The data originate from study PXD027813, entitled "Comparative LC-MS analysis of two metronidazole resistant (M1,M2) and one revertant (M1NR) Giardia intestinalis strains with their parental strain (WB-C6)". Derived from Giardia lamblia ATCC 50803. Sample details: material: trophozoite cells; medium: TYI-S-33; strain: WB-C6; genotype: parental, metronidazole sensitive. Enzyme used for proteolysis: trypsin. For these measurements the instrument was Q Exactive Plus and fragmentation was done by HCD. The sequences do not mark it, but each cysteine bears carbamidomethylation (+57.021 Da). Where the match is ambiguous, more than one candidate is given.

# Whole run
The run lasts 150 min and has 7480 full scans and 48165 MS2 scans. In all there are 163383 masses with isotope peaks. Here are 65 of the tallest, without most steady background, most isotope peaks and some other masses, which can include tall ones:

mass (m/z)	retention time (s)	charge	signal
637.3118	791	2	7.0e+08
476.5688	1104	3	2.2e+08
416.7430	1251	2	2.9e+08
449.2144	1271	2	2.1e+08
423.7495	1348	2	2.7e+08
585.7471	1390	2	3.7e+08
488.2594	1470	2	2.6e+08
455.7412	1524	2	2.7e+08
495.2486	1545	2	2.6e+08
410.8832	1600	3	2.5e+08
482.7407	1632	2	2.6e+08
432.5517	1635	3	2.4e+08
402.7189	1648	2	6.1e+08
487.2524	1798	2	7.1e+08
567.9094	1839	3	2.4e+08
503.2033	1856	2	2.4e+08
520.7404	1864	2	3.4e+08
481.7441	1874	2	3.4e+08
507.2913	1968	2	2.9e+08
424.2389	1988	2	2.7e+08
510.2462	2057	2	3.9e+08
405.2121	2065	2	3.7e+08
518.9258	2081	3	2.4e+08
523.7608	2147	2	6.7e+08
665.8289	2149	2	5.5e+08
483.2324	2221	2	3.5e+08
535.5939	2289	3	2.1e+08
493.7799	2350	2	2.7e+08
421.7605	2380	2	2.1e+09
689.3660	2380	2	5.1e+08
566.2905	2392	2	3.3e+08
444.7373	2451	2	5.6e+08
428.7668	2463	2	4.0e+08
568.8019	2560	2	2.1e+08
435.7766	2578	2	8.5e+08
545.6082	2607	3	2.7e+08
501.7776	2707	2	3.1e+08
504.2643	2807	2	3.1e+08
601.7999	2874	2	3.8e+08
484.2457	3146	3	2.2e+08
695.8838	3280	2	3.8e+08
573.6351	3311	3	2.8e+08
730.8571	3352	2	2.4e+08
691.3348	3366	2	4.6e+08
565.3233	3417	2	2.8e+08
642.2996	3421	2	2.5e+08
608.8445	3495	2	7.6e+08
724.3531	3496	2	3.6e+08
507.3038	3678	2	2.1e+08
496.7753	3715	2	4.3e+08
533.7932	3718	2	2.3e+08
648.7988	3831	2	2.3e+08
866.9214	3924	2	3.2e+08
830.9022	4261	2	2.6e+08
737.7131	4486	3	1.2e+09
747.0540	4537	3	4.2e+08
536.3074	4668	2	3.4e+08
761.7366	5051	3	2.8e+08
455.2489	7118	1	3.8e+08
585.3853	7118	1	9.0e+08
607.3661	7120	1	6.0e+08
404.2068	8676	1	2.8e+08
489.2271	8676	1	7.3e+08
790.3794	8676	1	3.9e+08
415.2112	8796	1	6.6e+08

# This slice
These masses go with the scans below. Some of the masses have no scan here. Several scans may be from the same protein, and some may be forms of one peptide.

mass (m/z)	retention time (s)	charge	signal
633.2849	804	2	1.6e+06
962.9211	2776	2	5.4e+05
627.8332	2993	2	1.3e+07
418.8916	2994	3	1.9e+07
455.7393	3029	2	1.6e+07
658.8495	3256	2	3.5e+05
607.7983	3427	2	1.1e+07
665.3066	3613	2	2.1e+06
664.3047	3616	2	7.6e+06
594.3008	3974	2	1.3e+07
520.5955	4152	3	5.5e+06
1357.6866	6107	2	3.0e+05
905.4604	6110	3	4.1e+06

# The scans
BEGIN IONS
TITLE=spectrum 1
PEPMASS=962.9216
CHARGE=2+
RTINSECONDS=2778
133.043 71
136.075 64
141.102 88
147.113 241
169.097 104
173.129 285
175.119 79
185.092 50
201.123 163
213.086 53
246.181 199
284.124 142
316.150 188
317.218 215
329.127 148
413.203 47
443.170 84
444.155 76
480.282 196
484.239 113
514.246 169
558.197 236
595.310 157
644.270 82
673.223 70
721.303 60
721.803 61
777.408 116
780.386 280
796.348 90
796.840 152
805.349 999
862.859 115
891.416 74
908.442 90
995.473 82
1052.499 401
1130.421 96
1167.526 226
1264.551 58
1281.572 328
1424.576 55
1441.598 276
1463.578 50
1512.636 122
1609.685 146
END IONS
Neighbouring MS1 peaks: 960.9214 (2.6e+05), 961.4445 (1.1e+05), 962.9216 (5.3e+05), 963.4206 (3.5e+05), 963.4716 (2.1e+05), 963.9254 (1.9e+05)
Peptide call: SLDPACNDGSQGQDYAVK [99%]
Source protein: Kinase, NEK (GL50803_009658, A8BZI8)
Assigned peaks: Imm-C(cam) 133.043 | Imm-Y 136.075 | internal PA-CO 141.102 | y1+ 147.113 | internal PA 169.097 | a2+ 173.129 | internal DP-CO 185.092 | b2+ 201.123 | internal DP 213.086 | y2+ 246.181 | internal DPA 284.124 | b3+ 316.150 | y3+ 317.218 | internal PAC 329.127 | b4+ 413.203 | internal PACN 443.170 | internal DPAC 444.155 | y4+ 480.282 | b5+ 484.239 | internal PACND 558.197 | y5+ 595.310 | b6+ 644.270 | y13++ 721.303 | y13++ isotope 721.803 | y7+ 780.386 | y15-H2O++ 796.348 | y15-NH3++ 796.840 | y15++ 805.349 | y16++ 862.859 | y8-NH3+ 891.416 | y8+ 908.442 | y9+ 995.473 | y10+ 1052.499 | y11+ 1167.526 | y12-NH3+ 1264.551 | y12+ 1281.572 | y13-NH3+ 1424.576 | y13+ 1441.598 | y14+ 1512.636 | y15+ 1609.685

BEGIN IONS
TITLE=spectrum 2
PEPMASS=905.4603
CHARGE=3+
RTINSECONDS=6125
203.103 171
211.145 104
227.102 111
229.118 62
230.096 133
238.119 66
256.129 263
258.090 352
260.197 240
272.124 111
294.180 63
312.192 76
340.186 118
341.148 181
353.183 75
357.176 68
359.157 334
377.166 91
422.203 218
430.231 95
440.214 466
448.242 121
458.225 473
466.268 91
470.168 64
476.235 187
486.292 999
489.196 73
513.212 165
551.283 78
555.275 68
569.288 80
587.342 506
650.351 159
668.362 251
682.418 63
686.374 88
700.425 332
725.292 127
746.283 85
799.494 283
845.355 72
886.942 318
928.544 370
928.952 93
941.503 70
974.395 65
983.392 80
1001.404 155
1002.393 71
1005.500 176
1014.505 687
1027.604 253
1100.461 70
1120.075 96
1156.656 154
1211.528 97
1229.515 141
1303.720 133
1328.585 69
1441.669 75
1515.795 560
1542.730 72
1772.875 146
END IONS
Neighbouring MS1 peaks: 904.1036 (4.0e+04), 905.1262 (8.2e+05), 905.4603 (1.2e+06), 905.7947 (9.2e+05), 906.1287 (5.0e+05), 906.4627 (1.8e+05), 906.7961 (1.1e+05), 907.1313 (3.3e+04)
Peptide call: TTSSVPIPGTPCPDFEVEVLTPELK with an M+1 precursor [99%]
Source protein: Peroxiredoxin 1 (GL50803_0015383, A8BU80)
Assigned peaks: b2+ 203.103 | internal PI 211.145 | internal PE 227.102 | internal EV 229.118 | internal PC-CO 230.096 | internal PGT-H2O 238.119 | internal PGT 256.129 | internal PC 258.090 | y2+ 260.197 | b3-H2O+ 272.124 | internal LTP-H2O 294.180 | internal LTP 312.192 | internal PEL 340.186 | internal PGTP 353.183 | b4-H2O+ 359.157 | b4+ 377.166 | a5+ 448.242 | b5-H2O+ 458.225 | internal PIPGT 466.268 | internal PCPD 470.168 | b5+ 476.235 | y4+ 486.292 | internal PDFE 489.196 | internal PGTPC 513.212 | b6-H2O+ 555.275 | y5+ 587.342 | b7-H2O+ 668.362 | y6-H2O+ 682.418 | b7+ 686.374 | y6+ 700.425 | internal PCPDFE 746.283 | y7+ 799.494 | y15++ 886.942 | y8+ 928.544 | y16-NH3++ 928.952 | b10+ 941.503 | y18-H2O++ 1005.500 | y18++ 1014.505 | y9+ 1027.604 | y10+ 1156.656 | y11+ 1303.720 | y13+ 1515.795 | y15+ 1772.875

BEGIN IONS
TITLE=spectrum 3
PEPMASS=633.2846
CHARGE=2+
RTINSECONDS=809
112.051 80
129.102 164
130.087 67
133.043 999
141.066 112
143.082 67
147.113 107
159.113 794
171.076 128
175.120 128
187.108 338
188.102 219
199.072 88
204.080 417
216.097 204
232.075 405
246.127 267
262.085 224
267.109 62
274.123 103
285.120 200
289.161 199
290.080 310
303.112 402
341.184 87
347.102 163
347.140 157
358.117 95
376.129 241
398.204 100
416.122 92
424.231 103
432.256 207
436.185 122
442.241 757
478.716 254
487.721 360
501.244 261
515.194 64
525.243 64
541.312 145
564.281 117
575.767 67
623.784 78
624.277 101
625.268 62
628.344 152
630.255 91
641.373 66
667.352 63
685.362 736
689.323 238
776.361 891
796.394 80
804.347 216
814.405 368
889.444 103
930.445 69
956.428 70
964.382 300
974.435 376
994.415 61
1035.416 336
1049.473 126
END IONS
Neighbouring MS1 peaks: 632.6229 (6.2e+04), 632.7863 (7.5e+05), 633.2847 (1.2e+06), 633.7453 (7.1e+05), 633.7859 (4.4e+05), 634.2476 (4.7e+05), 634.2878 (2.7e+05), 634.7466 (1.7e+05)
Peptide call: NTCIPDKCEK with an M+1 precursor [90%]
Source protein: Peroxiredoxin 1 (GL50803_0015383, A8BU80)
Assigned peaks: y1-H2O+ 129.102 | y1-NH3+ 130.087 | Imm-C(cam) 133.043 | y1+ 147.113 | a2+ 188.102 | b2-NH3+ 199.072 | b2+ 216.097 | b3-H2O+ 358.117 | b3+ 376.129 | y3+ 436.185 | y8++ 525.243 | y4+ 564.281 | y9++ 575.767 | p-H2O++ 623.784 | p-NH3++ 624.277 | y6+ 776.361 | y7+ 889.444 | y8+ 1049.473

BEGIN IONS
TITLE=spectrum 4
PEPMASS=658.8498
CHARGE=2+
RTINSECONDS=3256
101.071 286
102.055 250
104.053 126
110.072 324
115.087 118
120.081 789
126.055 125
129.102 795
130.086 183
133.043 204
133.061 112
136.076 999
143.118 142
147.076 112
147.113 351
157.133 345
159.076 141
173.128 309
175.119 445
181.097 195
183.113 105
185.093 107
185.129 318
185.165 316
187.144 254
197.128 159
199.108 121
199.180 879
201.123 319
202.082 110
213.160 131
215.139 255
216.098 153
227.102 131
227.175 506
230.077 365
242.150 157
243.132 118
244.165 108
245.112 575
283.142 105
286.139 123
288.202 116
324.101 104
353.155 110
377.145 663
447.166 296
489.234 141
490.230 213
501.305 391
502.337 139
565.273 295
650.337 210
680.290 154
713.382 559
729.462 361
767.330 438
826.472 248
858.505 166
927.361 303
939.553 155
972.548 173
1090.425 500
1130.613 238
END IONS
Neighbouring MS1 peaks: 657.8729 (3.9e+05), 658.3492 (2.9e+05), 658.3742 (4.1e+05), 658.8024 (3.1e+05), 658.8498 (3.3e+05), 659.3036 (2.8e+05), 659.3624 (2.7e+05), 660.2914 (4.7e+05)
Peptide call: NDFIIPDPEKK with an M+1 precursor [99%]
Source protein: Peroxiredoxin 1 (GL50803_0015383, A8BU80)
Assigned peaks: Imm-E 102.055 | Imm-F 120.081 | y1-H2O+ 129.102 | y1-NH3+ 130.086 | y1+ 147.113 | a2+ 202.082 | b2+ 230.077 | b3+ 377.145 | b4+ 490.230 | y4+ 501.305 | y6+ 713.382 | y7+ 826.472 | y8+ 939.553

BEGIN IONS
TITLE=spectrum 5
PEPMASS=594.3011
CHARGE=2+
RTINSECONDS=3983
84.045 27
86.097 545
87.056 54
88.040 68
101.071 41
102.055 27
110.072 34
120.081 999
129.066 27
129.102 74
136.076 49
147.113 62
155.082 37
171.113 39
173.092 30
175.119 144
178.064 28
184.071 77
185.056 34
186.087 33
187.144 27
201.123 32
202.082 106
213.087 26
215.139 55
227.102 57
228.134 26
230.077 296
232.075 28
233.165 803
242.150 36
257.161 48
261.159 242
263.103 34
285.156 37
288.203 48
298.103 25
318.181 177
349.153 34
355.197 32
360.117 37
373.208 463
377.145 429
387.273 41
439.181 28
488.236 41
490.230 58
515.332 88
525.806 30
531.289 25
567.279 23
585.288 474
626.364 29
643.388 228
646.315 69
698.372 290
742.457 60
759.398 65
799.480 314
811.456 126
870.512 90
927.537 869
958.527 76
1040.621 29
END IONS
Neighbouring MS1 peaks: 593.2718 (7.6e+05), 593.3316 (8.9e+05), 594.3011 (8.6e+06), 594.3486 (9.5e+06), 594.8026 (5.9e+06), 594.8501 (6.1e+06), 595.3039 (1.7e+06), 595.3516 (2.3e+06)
Peptide call: NDFIIPDPEK [99%]
Source protein: Peroxiredoxin 1 (GL50803_0015383, A8BU80)
Assigned peaks: Imm-E-H2O 84.045 | Imm-L/I 86.097 | a1+ 87.056 | Imm-D 88.040 | Imm-E 102.055 | Imm-F 120.081 | y1-H2O+ 129.102 | y1+ 147.113 | a2+ 202.082 | internal PD 213.087 | internal PE 227.102 | b2+ 230.077 | internal DF 263.103 | a3+ 349.153 | y3-H2O+ 355.197 | b3-NH3+ 360.117 | y3+ 373.208 | b3+ 377.145 | internal PDPE 439.181 | y4+ 488.236 | b4+ 490.230 | y5-H2O+ 567.279 | y5+ 585.288 | y6+ 698.372 | y7+ 811.456 | y8+ 958.527
Likely also present: FLGAGVQQVLR/2 at m/z 594.35, with y1+ 175.119 | b2+ 261.159 | y2+ 288.203 | b3+ 318.181 | y3+ 387.273 | y4+ 515.332 | y5+ 643.388 | y6+ 742.457 | y7+ 799.480 | y8+ 870.512 | y9+ 927.537 | y10+ 1040.621

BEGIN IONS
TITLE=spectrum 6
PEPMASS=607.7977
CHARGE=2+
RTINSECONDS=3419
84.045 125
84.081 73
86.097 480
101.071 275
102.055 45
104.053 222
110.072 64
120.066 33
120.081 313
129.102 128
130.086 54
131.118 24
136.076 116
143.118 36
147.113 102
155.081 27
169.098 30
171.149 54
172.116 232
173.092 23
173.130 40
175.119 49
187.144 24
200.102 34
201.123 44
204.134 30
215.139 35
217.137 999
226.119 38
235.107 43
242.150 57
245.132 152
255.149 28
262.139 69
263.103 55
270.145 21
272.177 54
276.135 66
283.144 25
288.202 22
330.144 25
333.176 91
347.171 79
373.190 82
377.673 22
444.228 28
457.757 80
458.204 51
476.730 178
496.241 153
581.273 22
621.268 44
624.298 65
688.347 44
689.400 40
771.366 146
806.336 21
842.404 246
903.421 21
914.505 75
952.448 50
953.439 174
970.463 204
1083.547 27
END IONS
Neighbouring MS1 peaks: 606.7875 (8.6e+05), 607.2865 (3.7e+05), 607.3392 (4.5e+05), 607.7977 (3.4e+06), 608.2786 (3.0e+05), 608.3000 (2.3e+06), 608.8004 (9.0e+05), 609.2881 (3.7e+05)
Peptide call: MIQAFQYADK [99%]
Source protein: Peroxiredoxin 1 (GL50803_0015383, A8BU80)
Assigned peaks: Imm-Q-NH3 84.045 | Imm-K-NH3 84.081 | Imm-L/I 86.097 | Imm-Q 101.071 | Imm-M 104.053 | Imm-F 120.081 | y1-H2O+ 129.102 | y1-NH3+ 130.086 | Imm-Y 136.076 | y1+ 147.113 | internal QA 200.102 | a2+ 217.137 | internal YA 235.107 | internal IQ 242.150 | b2+ 245.132 | y2+ 262.139 | internal FQ 276.135 | y3+ 333.176 | internal QAF 347.171 | b3+ 373.190 | y6-NH3++ 377.673 | b4+ 444.228 | y8-H2O++ 476.730 | y4+ 496.241 | y5+ 624.298 | y6+ 771.366 | y7+ 842.404 | y8-H2O+ 952.448 | y8+ 970.463 | y9+ 1083.547

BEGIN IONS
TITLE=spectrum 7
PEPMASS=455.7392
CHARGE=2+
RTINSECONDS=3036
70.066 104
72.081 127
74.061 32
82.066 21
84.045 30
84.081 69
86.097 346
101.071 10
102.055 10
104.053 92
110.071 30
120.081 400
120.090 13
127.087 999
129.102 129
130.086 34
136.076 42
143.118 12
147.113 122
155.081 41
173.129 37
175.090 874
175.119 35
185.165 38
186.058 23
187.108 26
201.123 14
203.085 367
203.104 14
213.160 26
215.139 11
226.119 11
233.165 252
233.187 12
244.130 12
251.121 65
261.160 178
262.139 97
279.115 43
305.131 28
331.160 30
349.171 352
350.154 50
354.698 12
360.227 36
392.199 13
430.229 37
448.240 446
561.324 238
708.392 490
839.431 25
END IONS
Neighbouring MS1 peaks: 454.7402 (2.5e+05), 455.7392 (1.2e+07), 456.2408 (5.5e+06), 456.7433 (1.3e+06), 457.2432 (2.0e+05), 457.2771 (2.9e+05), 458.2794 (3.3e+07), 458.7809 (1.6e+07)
Peptide call: AMFIVSDK [99%]
Source protein: Peroxiredoxin 1 (GL50803_0015383, A8BU80)
Assigned peaks: Imm-V 72.081 | Imm-K-NH3 84.081 | Imm-L/I 86.097 | Imm-M 104.053 | Imm-F 120.081 | y1-H2O+ 129.102 | y1-NH3+ 130.086 | y1+ 147.113 | a2+ 175.090 | internal IV-CO 185.165 | internal VS 187.108 | b2+ 203.085 | internal IV 213.160 | internal FI-CO 233.165 | y2-H2O+ 244.130 | internal MF-CO 251.121 | internal FI 261.160 | y2+ 262.139 | internal MF 279.115 | y3-H2O+ 331.160 | y3+ 349.171 | b3+ 350.154 | y6++ 354.698 | internal FIV 360.227 | internal MFI 392.199 | y4-H2O+ 430.229 | y4+ 448.240 | y5+ 561.324 | y6+ 708.392 | y7+ 839.431

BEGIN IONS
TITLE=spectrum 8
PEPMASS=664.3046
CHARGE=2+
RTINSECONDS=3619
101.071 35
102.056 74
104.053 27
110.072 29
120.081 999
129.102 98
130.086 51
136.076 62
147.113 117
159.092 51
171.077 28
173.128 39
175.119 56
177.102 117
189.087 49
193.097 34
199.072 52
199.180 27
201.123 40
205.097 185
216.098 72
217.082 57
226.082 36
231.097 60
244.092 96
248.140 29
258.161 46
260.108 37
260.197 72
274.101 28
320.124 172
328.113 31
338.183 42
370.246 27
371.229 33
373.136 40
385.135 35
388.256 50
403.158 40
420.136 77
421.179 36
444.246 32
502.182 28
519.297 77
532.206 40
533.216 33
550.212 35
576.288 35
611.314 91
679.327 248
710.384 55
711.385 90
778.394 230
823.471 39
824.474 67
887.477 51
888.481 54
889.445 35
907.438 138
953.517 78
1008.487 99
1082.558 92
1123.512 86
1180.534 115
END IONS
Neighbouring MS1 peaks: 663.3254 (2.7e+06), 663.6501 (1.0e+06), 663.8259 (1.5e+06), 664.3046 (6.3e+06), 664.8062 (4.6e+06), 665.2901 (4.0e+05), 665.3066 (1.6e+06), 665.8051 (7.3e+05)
Peptide call: FGDTEVCMQLK [99%]
Source protein: Peroxiredoxin 1 (GL50803_0015383, A8BU80)
Assigned peaks: Imm-Q 101.071 | Imm-E 102.056 | Imm-M 104.053 | Imm-F 120.081 | y1-H2O+ 129.102 | y1-NH3+ 130.086 | y1+ 147.113 | a2+ 177.102 | internal DT-CO 189.087 | internal DT-H2O 199.072 | b2+ 205.097 | internal DT 217.082 | internal TE 231.097 | internal VC 260.108 | y2+ 260.197 | internal GDT 274.101 | b3+ 320.124 | y3-H2O+ 370.246 | y3-NH3+ 371.229 | y3+ 388.256 | b4-H2O+ 403.158 | internal CMQ 420.136 | y4+ 519.297 | b5-H2O+ 532.206 | b5+ 550.212 | y5+ 679.327 | y6+ 778.394 | y7+ 907.438 | y8+ 1008.487 | y9+ 1123.512 | y10+ 1180.534
Likely also present: NEEELVTFTSR/2 at m/z 662.82, with y1+ 175.119 | b2+ 244.092 | b3+ 373.136 | b4+ 502.182 | y5+ 611.314 | y6+ 710.384 | y7+ 823.471

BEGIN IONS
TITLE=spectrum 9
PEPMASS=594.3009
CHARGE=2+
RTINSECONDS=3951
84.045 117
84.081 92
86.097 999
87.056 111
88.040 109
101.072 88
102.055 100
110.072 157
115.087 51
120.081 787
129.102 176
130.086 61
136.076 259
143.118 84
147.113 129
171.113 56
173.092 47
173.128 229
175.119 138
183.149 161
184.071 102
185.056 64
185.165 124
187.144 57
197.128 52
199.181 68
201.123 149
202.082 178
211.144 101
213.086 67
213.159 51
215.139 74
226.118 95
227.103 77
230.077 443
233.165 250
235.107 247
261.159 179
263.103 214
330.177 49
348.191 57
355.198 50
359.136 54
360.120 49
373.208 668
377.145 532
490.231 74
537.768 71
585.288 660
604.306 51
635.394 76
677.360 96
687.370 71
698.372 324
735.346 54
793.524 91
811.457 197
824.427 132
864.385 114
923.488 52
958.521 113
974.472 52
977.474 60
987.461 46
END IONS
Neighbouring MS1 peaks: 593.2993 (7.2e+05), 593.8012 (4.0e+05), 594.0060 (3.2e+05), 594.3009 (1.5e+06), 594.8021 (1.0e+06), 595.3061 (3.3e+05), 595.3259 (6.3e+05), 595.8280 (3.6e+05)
The same precursor as scan 5. Recurring here: scan 5's b3+, b4+, y1+, y3+, y5+, y6+, y7+ and y8+.
Peptide call: NDFIIPDPEK [99%]
Source protein: Peroxiredoxin 1 (GL50803_0015383, A8BU80)
Assigned peaks: Imm-E-H2O 84.045 | Imm-K-NH3 84.081 | Imm-L/I 86.097 | a1+ 87.056 | Imm-D 88.040 | Imm-E 102.055 | Imm-F 120.081 | y1-H2O+ 129.102 | y1-NH3+ 130.086 | y1+ 147.113 | internal IP-CO 183.149 | a2+ 202.082 | internal IP 211.144 | internal PD 213.086 | internal PE 227.103 | b2+ 230.077 | internal FI-CO 233.165 | internal DF-CO 235.107 | internal FI 261.159 | internal DF 263.103 | y3-H2O+ 355.198 | b3-H2O+ 359.136 | b3-NH3+ 360.120 | y3+ 373.208 | b3+ 377.145 | b4+ 490.231 | y5+ 585.288 | y6+ 698.372 | y7+ 811.457 | y8+ 958.521

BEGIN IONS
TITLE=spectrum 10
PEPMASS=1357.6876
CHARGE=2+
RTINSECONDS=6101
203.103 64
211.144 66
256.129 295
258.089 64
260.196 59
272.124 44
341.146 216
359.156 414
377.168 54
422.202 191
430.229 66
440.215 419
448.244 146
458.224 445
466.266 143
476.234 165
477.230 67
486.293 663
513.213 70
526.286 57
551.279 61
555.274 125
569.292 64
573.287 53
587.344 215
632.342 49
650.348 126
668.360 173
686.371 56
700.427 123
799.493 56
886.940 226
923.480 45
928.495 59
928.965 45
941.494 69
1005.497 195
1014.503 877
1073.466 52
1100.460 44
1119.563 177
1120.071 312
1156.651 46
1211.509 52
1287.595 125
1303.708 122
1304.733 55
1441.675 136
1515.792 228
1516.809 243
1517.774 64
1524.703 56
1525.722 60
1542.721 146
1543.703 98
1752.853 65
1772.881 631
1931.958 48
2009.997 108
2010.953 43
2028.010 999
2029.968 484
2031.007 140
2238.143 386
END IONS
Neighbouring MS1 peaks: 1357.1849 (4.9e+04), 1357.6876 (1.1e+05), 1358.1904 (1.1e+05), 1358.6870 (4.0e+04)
Peptide call: TTSSVPIPGTPCPDFEVEVLTPELK with an M+1 precursor [99%]
Source protein: Peroxiredoxin 1 (GL50803_0015383, A8BU80)
Assigned peaks: b2+ 203.103 | internal PI 211.144 | internal PGT 256.129 | internal PC 258.089 | y2+ 260.196 | b3-H2O+ 272.124 | b4-H2O+ 359.156 | b4+ 377.168 | b5-H2O+ 458.224 | internal PIPGT 466.266 | b5+ 476.234 | y4+ 486.293 | internal PGTPC 513.213 | b6-H2O+ 555.274 | b6+ 573.287 | y5+ 587.344 | b7-H2O+ 668.360 | b7+ 686.371 | y6+ 700.427 | y7+ 799.493 | y15++ 886.940 | b10-H2O+ 923.480 | y16-NH3++ 928.965 | b10+ 941.494 | y18-H2O++ 1005.497 | y18++ 1014.503 | y20++ 1119.563 | y20++ isotope 1120.071 | y10+ 1156.651 | y11+ 1303.708 | y13+ 1515.792 | y15+ 1772.881 | y18-H2O+ 2009.997 | y18-NH3+ 2010.953 | y18+ 2028.010 | y20+ 2238.143

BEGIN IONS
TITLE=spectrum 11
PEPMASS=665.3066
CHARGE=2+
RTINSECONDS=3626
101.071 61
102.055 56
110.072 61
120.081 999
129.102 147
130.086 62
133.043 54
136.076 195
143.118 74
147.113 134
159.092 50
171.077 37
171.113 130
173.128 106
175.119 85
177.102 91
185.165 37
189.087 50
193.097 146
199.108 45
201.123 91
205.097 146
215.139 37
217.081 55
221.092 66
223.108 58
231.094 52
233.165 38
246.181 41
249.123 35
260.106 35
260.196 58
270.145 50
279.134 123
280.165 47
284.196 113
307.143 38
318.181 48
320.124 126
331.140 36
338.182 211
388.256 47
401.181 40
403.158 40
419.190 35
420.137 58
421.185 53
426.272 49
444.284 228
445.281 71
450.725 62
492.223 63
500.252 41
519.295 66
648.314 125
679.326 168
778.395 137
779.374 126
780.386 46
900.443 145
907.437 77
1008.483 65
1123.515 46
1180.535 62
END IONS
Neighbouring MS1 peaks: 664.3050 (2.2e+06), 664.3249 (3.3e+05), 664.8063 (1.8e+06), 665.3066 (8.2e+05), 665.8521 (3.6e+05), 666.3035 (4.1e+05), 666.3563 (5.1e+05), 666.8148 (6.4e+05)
Peptide call: FGDTEVCMQLK with an M+2 precursor [99%]
Source protein: Peroxiredoxin 1 (GL50803_0015383, A8BU80)
Assigned peaks: Imm-Q 101.071 | Imm-E 102.055 | Imm-F 120.081 | y1-H2O+ 129.102 | y1-NH3+ 130.086 | Imm-C(cam) 133.043 | y1+ 147.113 | a2+ 177.102 | b2+ 205.097 | y2+ 260.196 | b3+ 320.124 | y3+ 388.256 | b4-H2O+ 403.158 | internal CMQ 420.137 | y4+ 519.295 | y5+ 679.326 | y6+ 778.395 | y7+ 907.437 | y8+ 1008.483 | y9+ 1123.515 | y10+ 1180.535

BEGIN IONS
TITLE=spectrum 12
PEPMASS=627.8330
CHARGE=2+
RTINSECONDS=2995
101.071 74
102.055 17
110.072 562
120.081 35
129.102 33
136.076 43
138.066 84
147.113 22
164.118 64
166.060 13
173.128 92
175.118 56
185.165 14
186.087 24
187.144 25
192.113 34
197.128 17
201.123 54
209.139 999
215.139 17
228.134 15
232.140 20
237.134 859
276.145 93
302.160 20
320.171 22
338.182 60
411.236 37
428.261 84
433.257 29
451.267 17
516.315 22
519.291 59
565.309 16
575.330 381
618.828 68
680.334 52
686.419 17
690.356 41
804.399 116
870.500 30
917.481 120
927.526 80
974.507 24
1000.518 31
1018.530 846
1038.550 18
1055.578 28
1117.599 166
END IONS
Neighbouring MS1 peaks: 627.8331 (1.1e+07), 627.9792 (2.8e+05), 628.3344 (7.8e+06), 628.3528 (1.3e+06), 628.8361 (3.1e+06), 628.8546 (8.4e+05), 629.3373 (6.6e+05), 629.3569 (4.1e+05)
Peptide call: HVTINDFPVGR [99%]
Source protein: Peroxiredoxin 1 (GL50803_0015383, A8BU80)
Assigned peaks: Imm-H 110.072 | Imm-F 120.081 | y1+ 175.118 | internal TI-CO 187.144 | internal PV 197.128 | a2+ 209.139 | internal TI 215.139 | internal IN 228.134 | y2+ 232.140 | b2+ 237.134 | b3-H2O+ 320.171 | b3+ 338.182 | y4-NH3+ 411.236 | y4+ 428.261 | b4-H2O+ 433.257 | b4+ 451.267 | b5+ 565.309 | y5+ 575.330 | p-H2O++ 618.828 | b6+ 680.334 | y6+ 690.356 | y7+ 804.399 | y8+ 917.481 | y9-H2O+ 1000.518 | y9+ 1018.530 | y10+ 1117.599
Likely also present: TVQGPSGIIVER/2 at m/z 628.35, with b2+ 201.123 | y4+ 516.315 | y6+ 686.419 | y8+ 870.500 | y9+ 927.526 | y10+ 1055.578

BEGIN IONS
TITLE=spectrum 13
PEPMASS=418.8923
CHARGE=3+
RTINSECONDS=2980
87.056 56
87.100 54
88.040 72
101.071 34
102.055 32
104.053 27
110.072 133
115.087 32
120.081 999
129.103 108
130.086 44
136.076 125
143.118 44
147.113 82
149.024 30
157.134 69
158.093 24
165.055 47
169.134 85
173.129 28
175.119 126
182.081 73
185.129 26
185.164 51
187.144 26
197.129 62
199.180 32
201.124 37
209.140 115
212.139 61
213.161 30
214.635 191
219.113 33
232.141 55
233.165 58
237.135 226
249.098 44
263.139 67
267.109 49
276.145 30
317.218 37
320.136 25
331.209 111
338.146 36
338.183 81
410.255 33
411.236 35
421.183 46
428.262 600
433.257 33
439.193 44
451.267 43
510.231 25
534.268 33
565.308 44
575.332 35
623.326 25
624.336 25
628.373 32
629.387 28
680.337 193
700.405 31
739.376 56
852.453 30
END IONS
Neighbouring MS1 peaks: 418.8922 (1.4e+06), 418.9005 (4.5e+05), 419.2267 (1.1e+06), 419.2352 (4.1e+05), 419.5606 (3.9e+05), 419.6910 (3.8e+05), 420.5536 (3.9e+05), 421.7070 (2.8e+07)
The same neutral mass as scan 12, in a different charge state and at about the same time. Shared peaks include that scan's b3+, b4+, b5+, b6+, y1+, y2+, y4+ and y5+.
Peptide call: HVTINDFPVGR [99%]
Source protein: Peroxiredoxin 1 (GL50803_0015383, A8BU80)
Assigned peaks: Imm-N 87.056 | Imm-D 88.040 | Imm-H 110.072 | Imm-F 120.081 | y1-NH3+ 158.093 | internal PV-CO 169.134 | internal VT-CO 173.129 | y1+ 175.119 | internal PV 197.129 | internal VT 201.124 | a2+ 209.140 | y4++ 214.635 | y2+ 232.141 | b2+ 237.135 | y3+ 331.209 | b3+ 338.183 | y4-NH3+ 411.236 | y4+ 428.262 | b4-H2O+ 433.257 | b4+ 451.267 | b5+ 565.308 | y5+ 575.332 | b6+ 680.337

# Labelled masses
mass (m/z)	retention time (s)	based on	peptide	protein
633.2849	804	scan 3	NTCIPDKCEK with an M+1 precursor	Peroxiredoxin 1 (A8BU80)
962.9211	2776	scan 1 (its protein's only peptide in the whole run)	SLDPACNDGSQGQDYAVK	Kinase, NEK (A8BZI8) (rests on one peptide)
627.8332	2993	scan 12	HVTINDFPVGR	Peroxiredoxin 1 (A8BU80)
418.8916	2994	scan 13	HVTINDFPVGR	Peroxiredoxin 1 (A8BU80)
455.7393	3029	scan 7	AMFIVSDK	Peroxiredoxin 1 (A8BU80)
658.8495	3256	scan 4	NDFIIPDPEKK with an M+1 precursor	Peroxiredoxin 1 (A8BU80)
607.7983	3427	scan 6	MIQAFQYADK	Peroxiredoxin 1 (A8BU80)
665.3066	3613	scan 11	FGDTEVCMQLK with an M+2 precursor	Peroxiredoxin 1 (A8BU80)
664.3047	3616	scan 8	FGDTEVCMQLK	Peroxiredoxin 1 (A8BU80)
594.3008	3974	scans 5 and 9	NDFIIPDPEK	Peroxiredoxin 1 (A8BU80)
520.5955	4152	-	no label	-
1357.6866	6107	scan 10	TTSSVPIPGTPCPDFEVEVLTPELK with an M+1 precursor	Peroxiredoxin 1 (A8BU80)
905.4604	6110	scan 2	TTSSVPIPGTPCPDFEVEVLTPELK with an M+1 precursor	Peroxiredoxin 1 (A8BU80)

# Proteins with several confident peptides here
- Scans 2, 3, 4, 5, 6, 7, 8, 9, 10, 11, 12 and 13: 8 peptides of Peroxiredoxin 1 (GL50803_0015383, A8BU80). These scans cover residues 23-68, 173-180, 185-195, 203-212 and 226-236 of its 246 residues.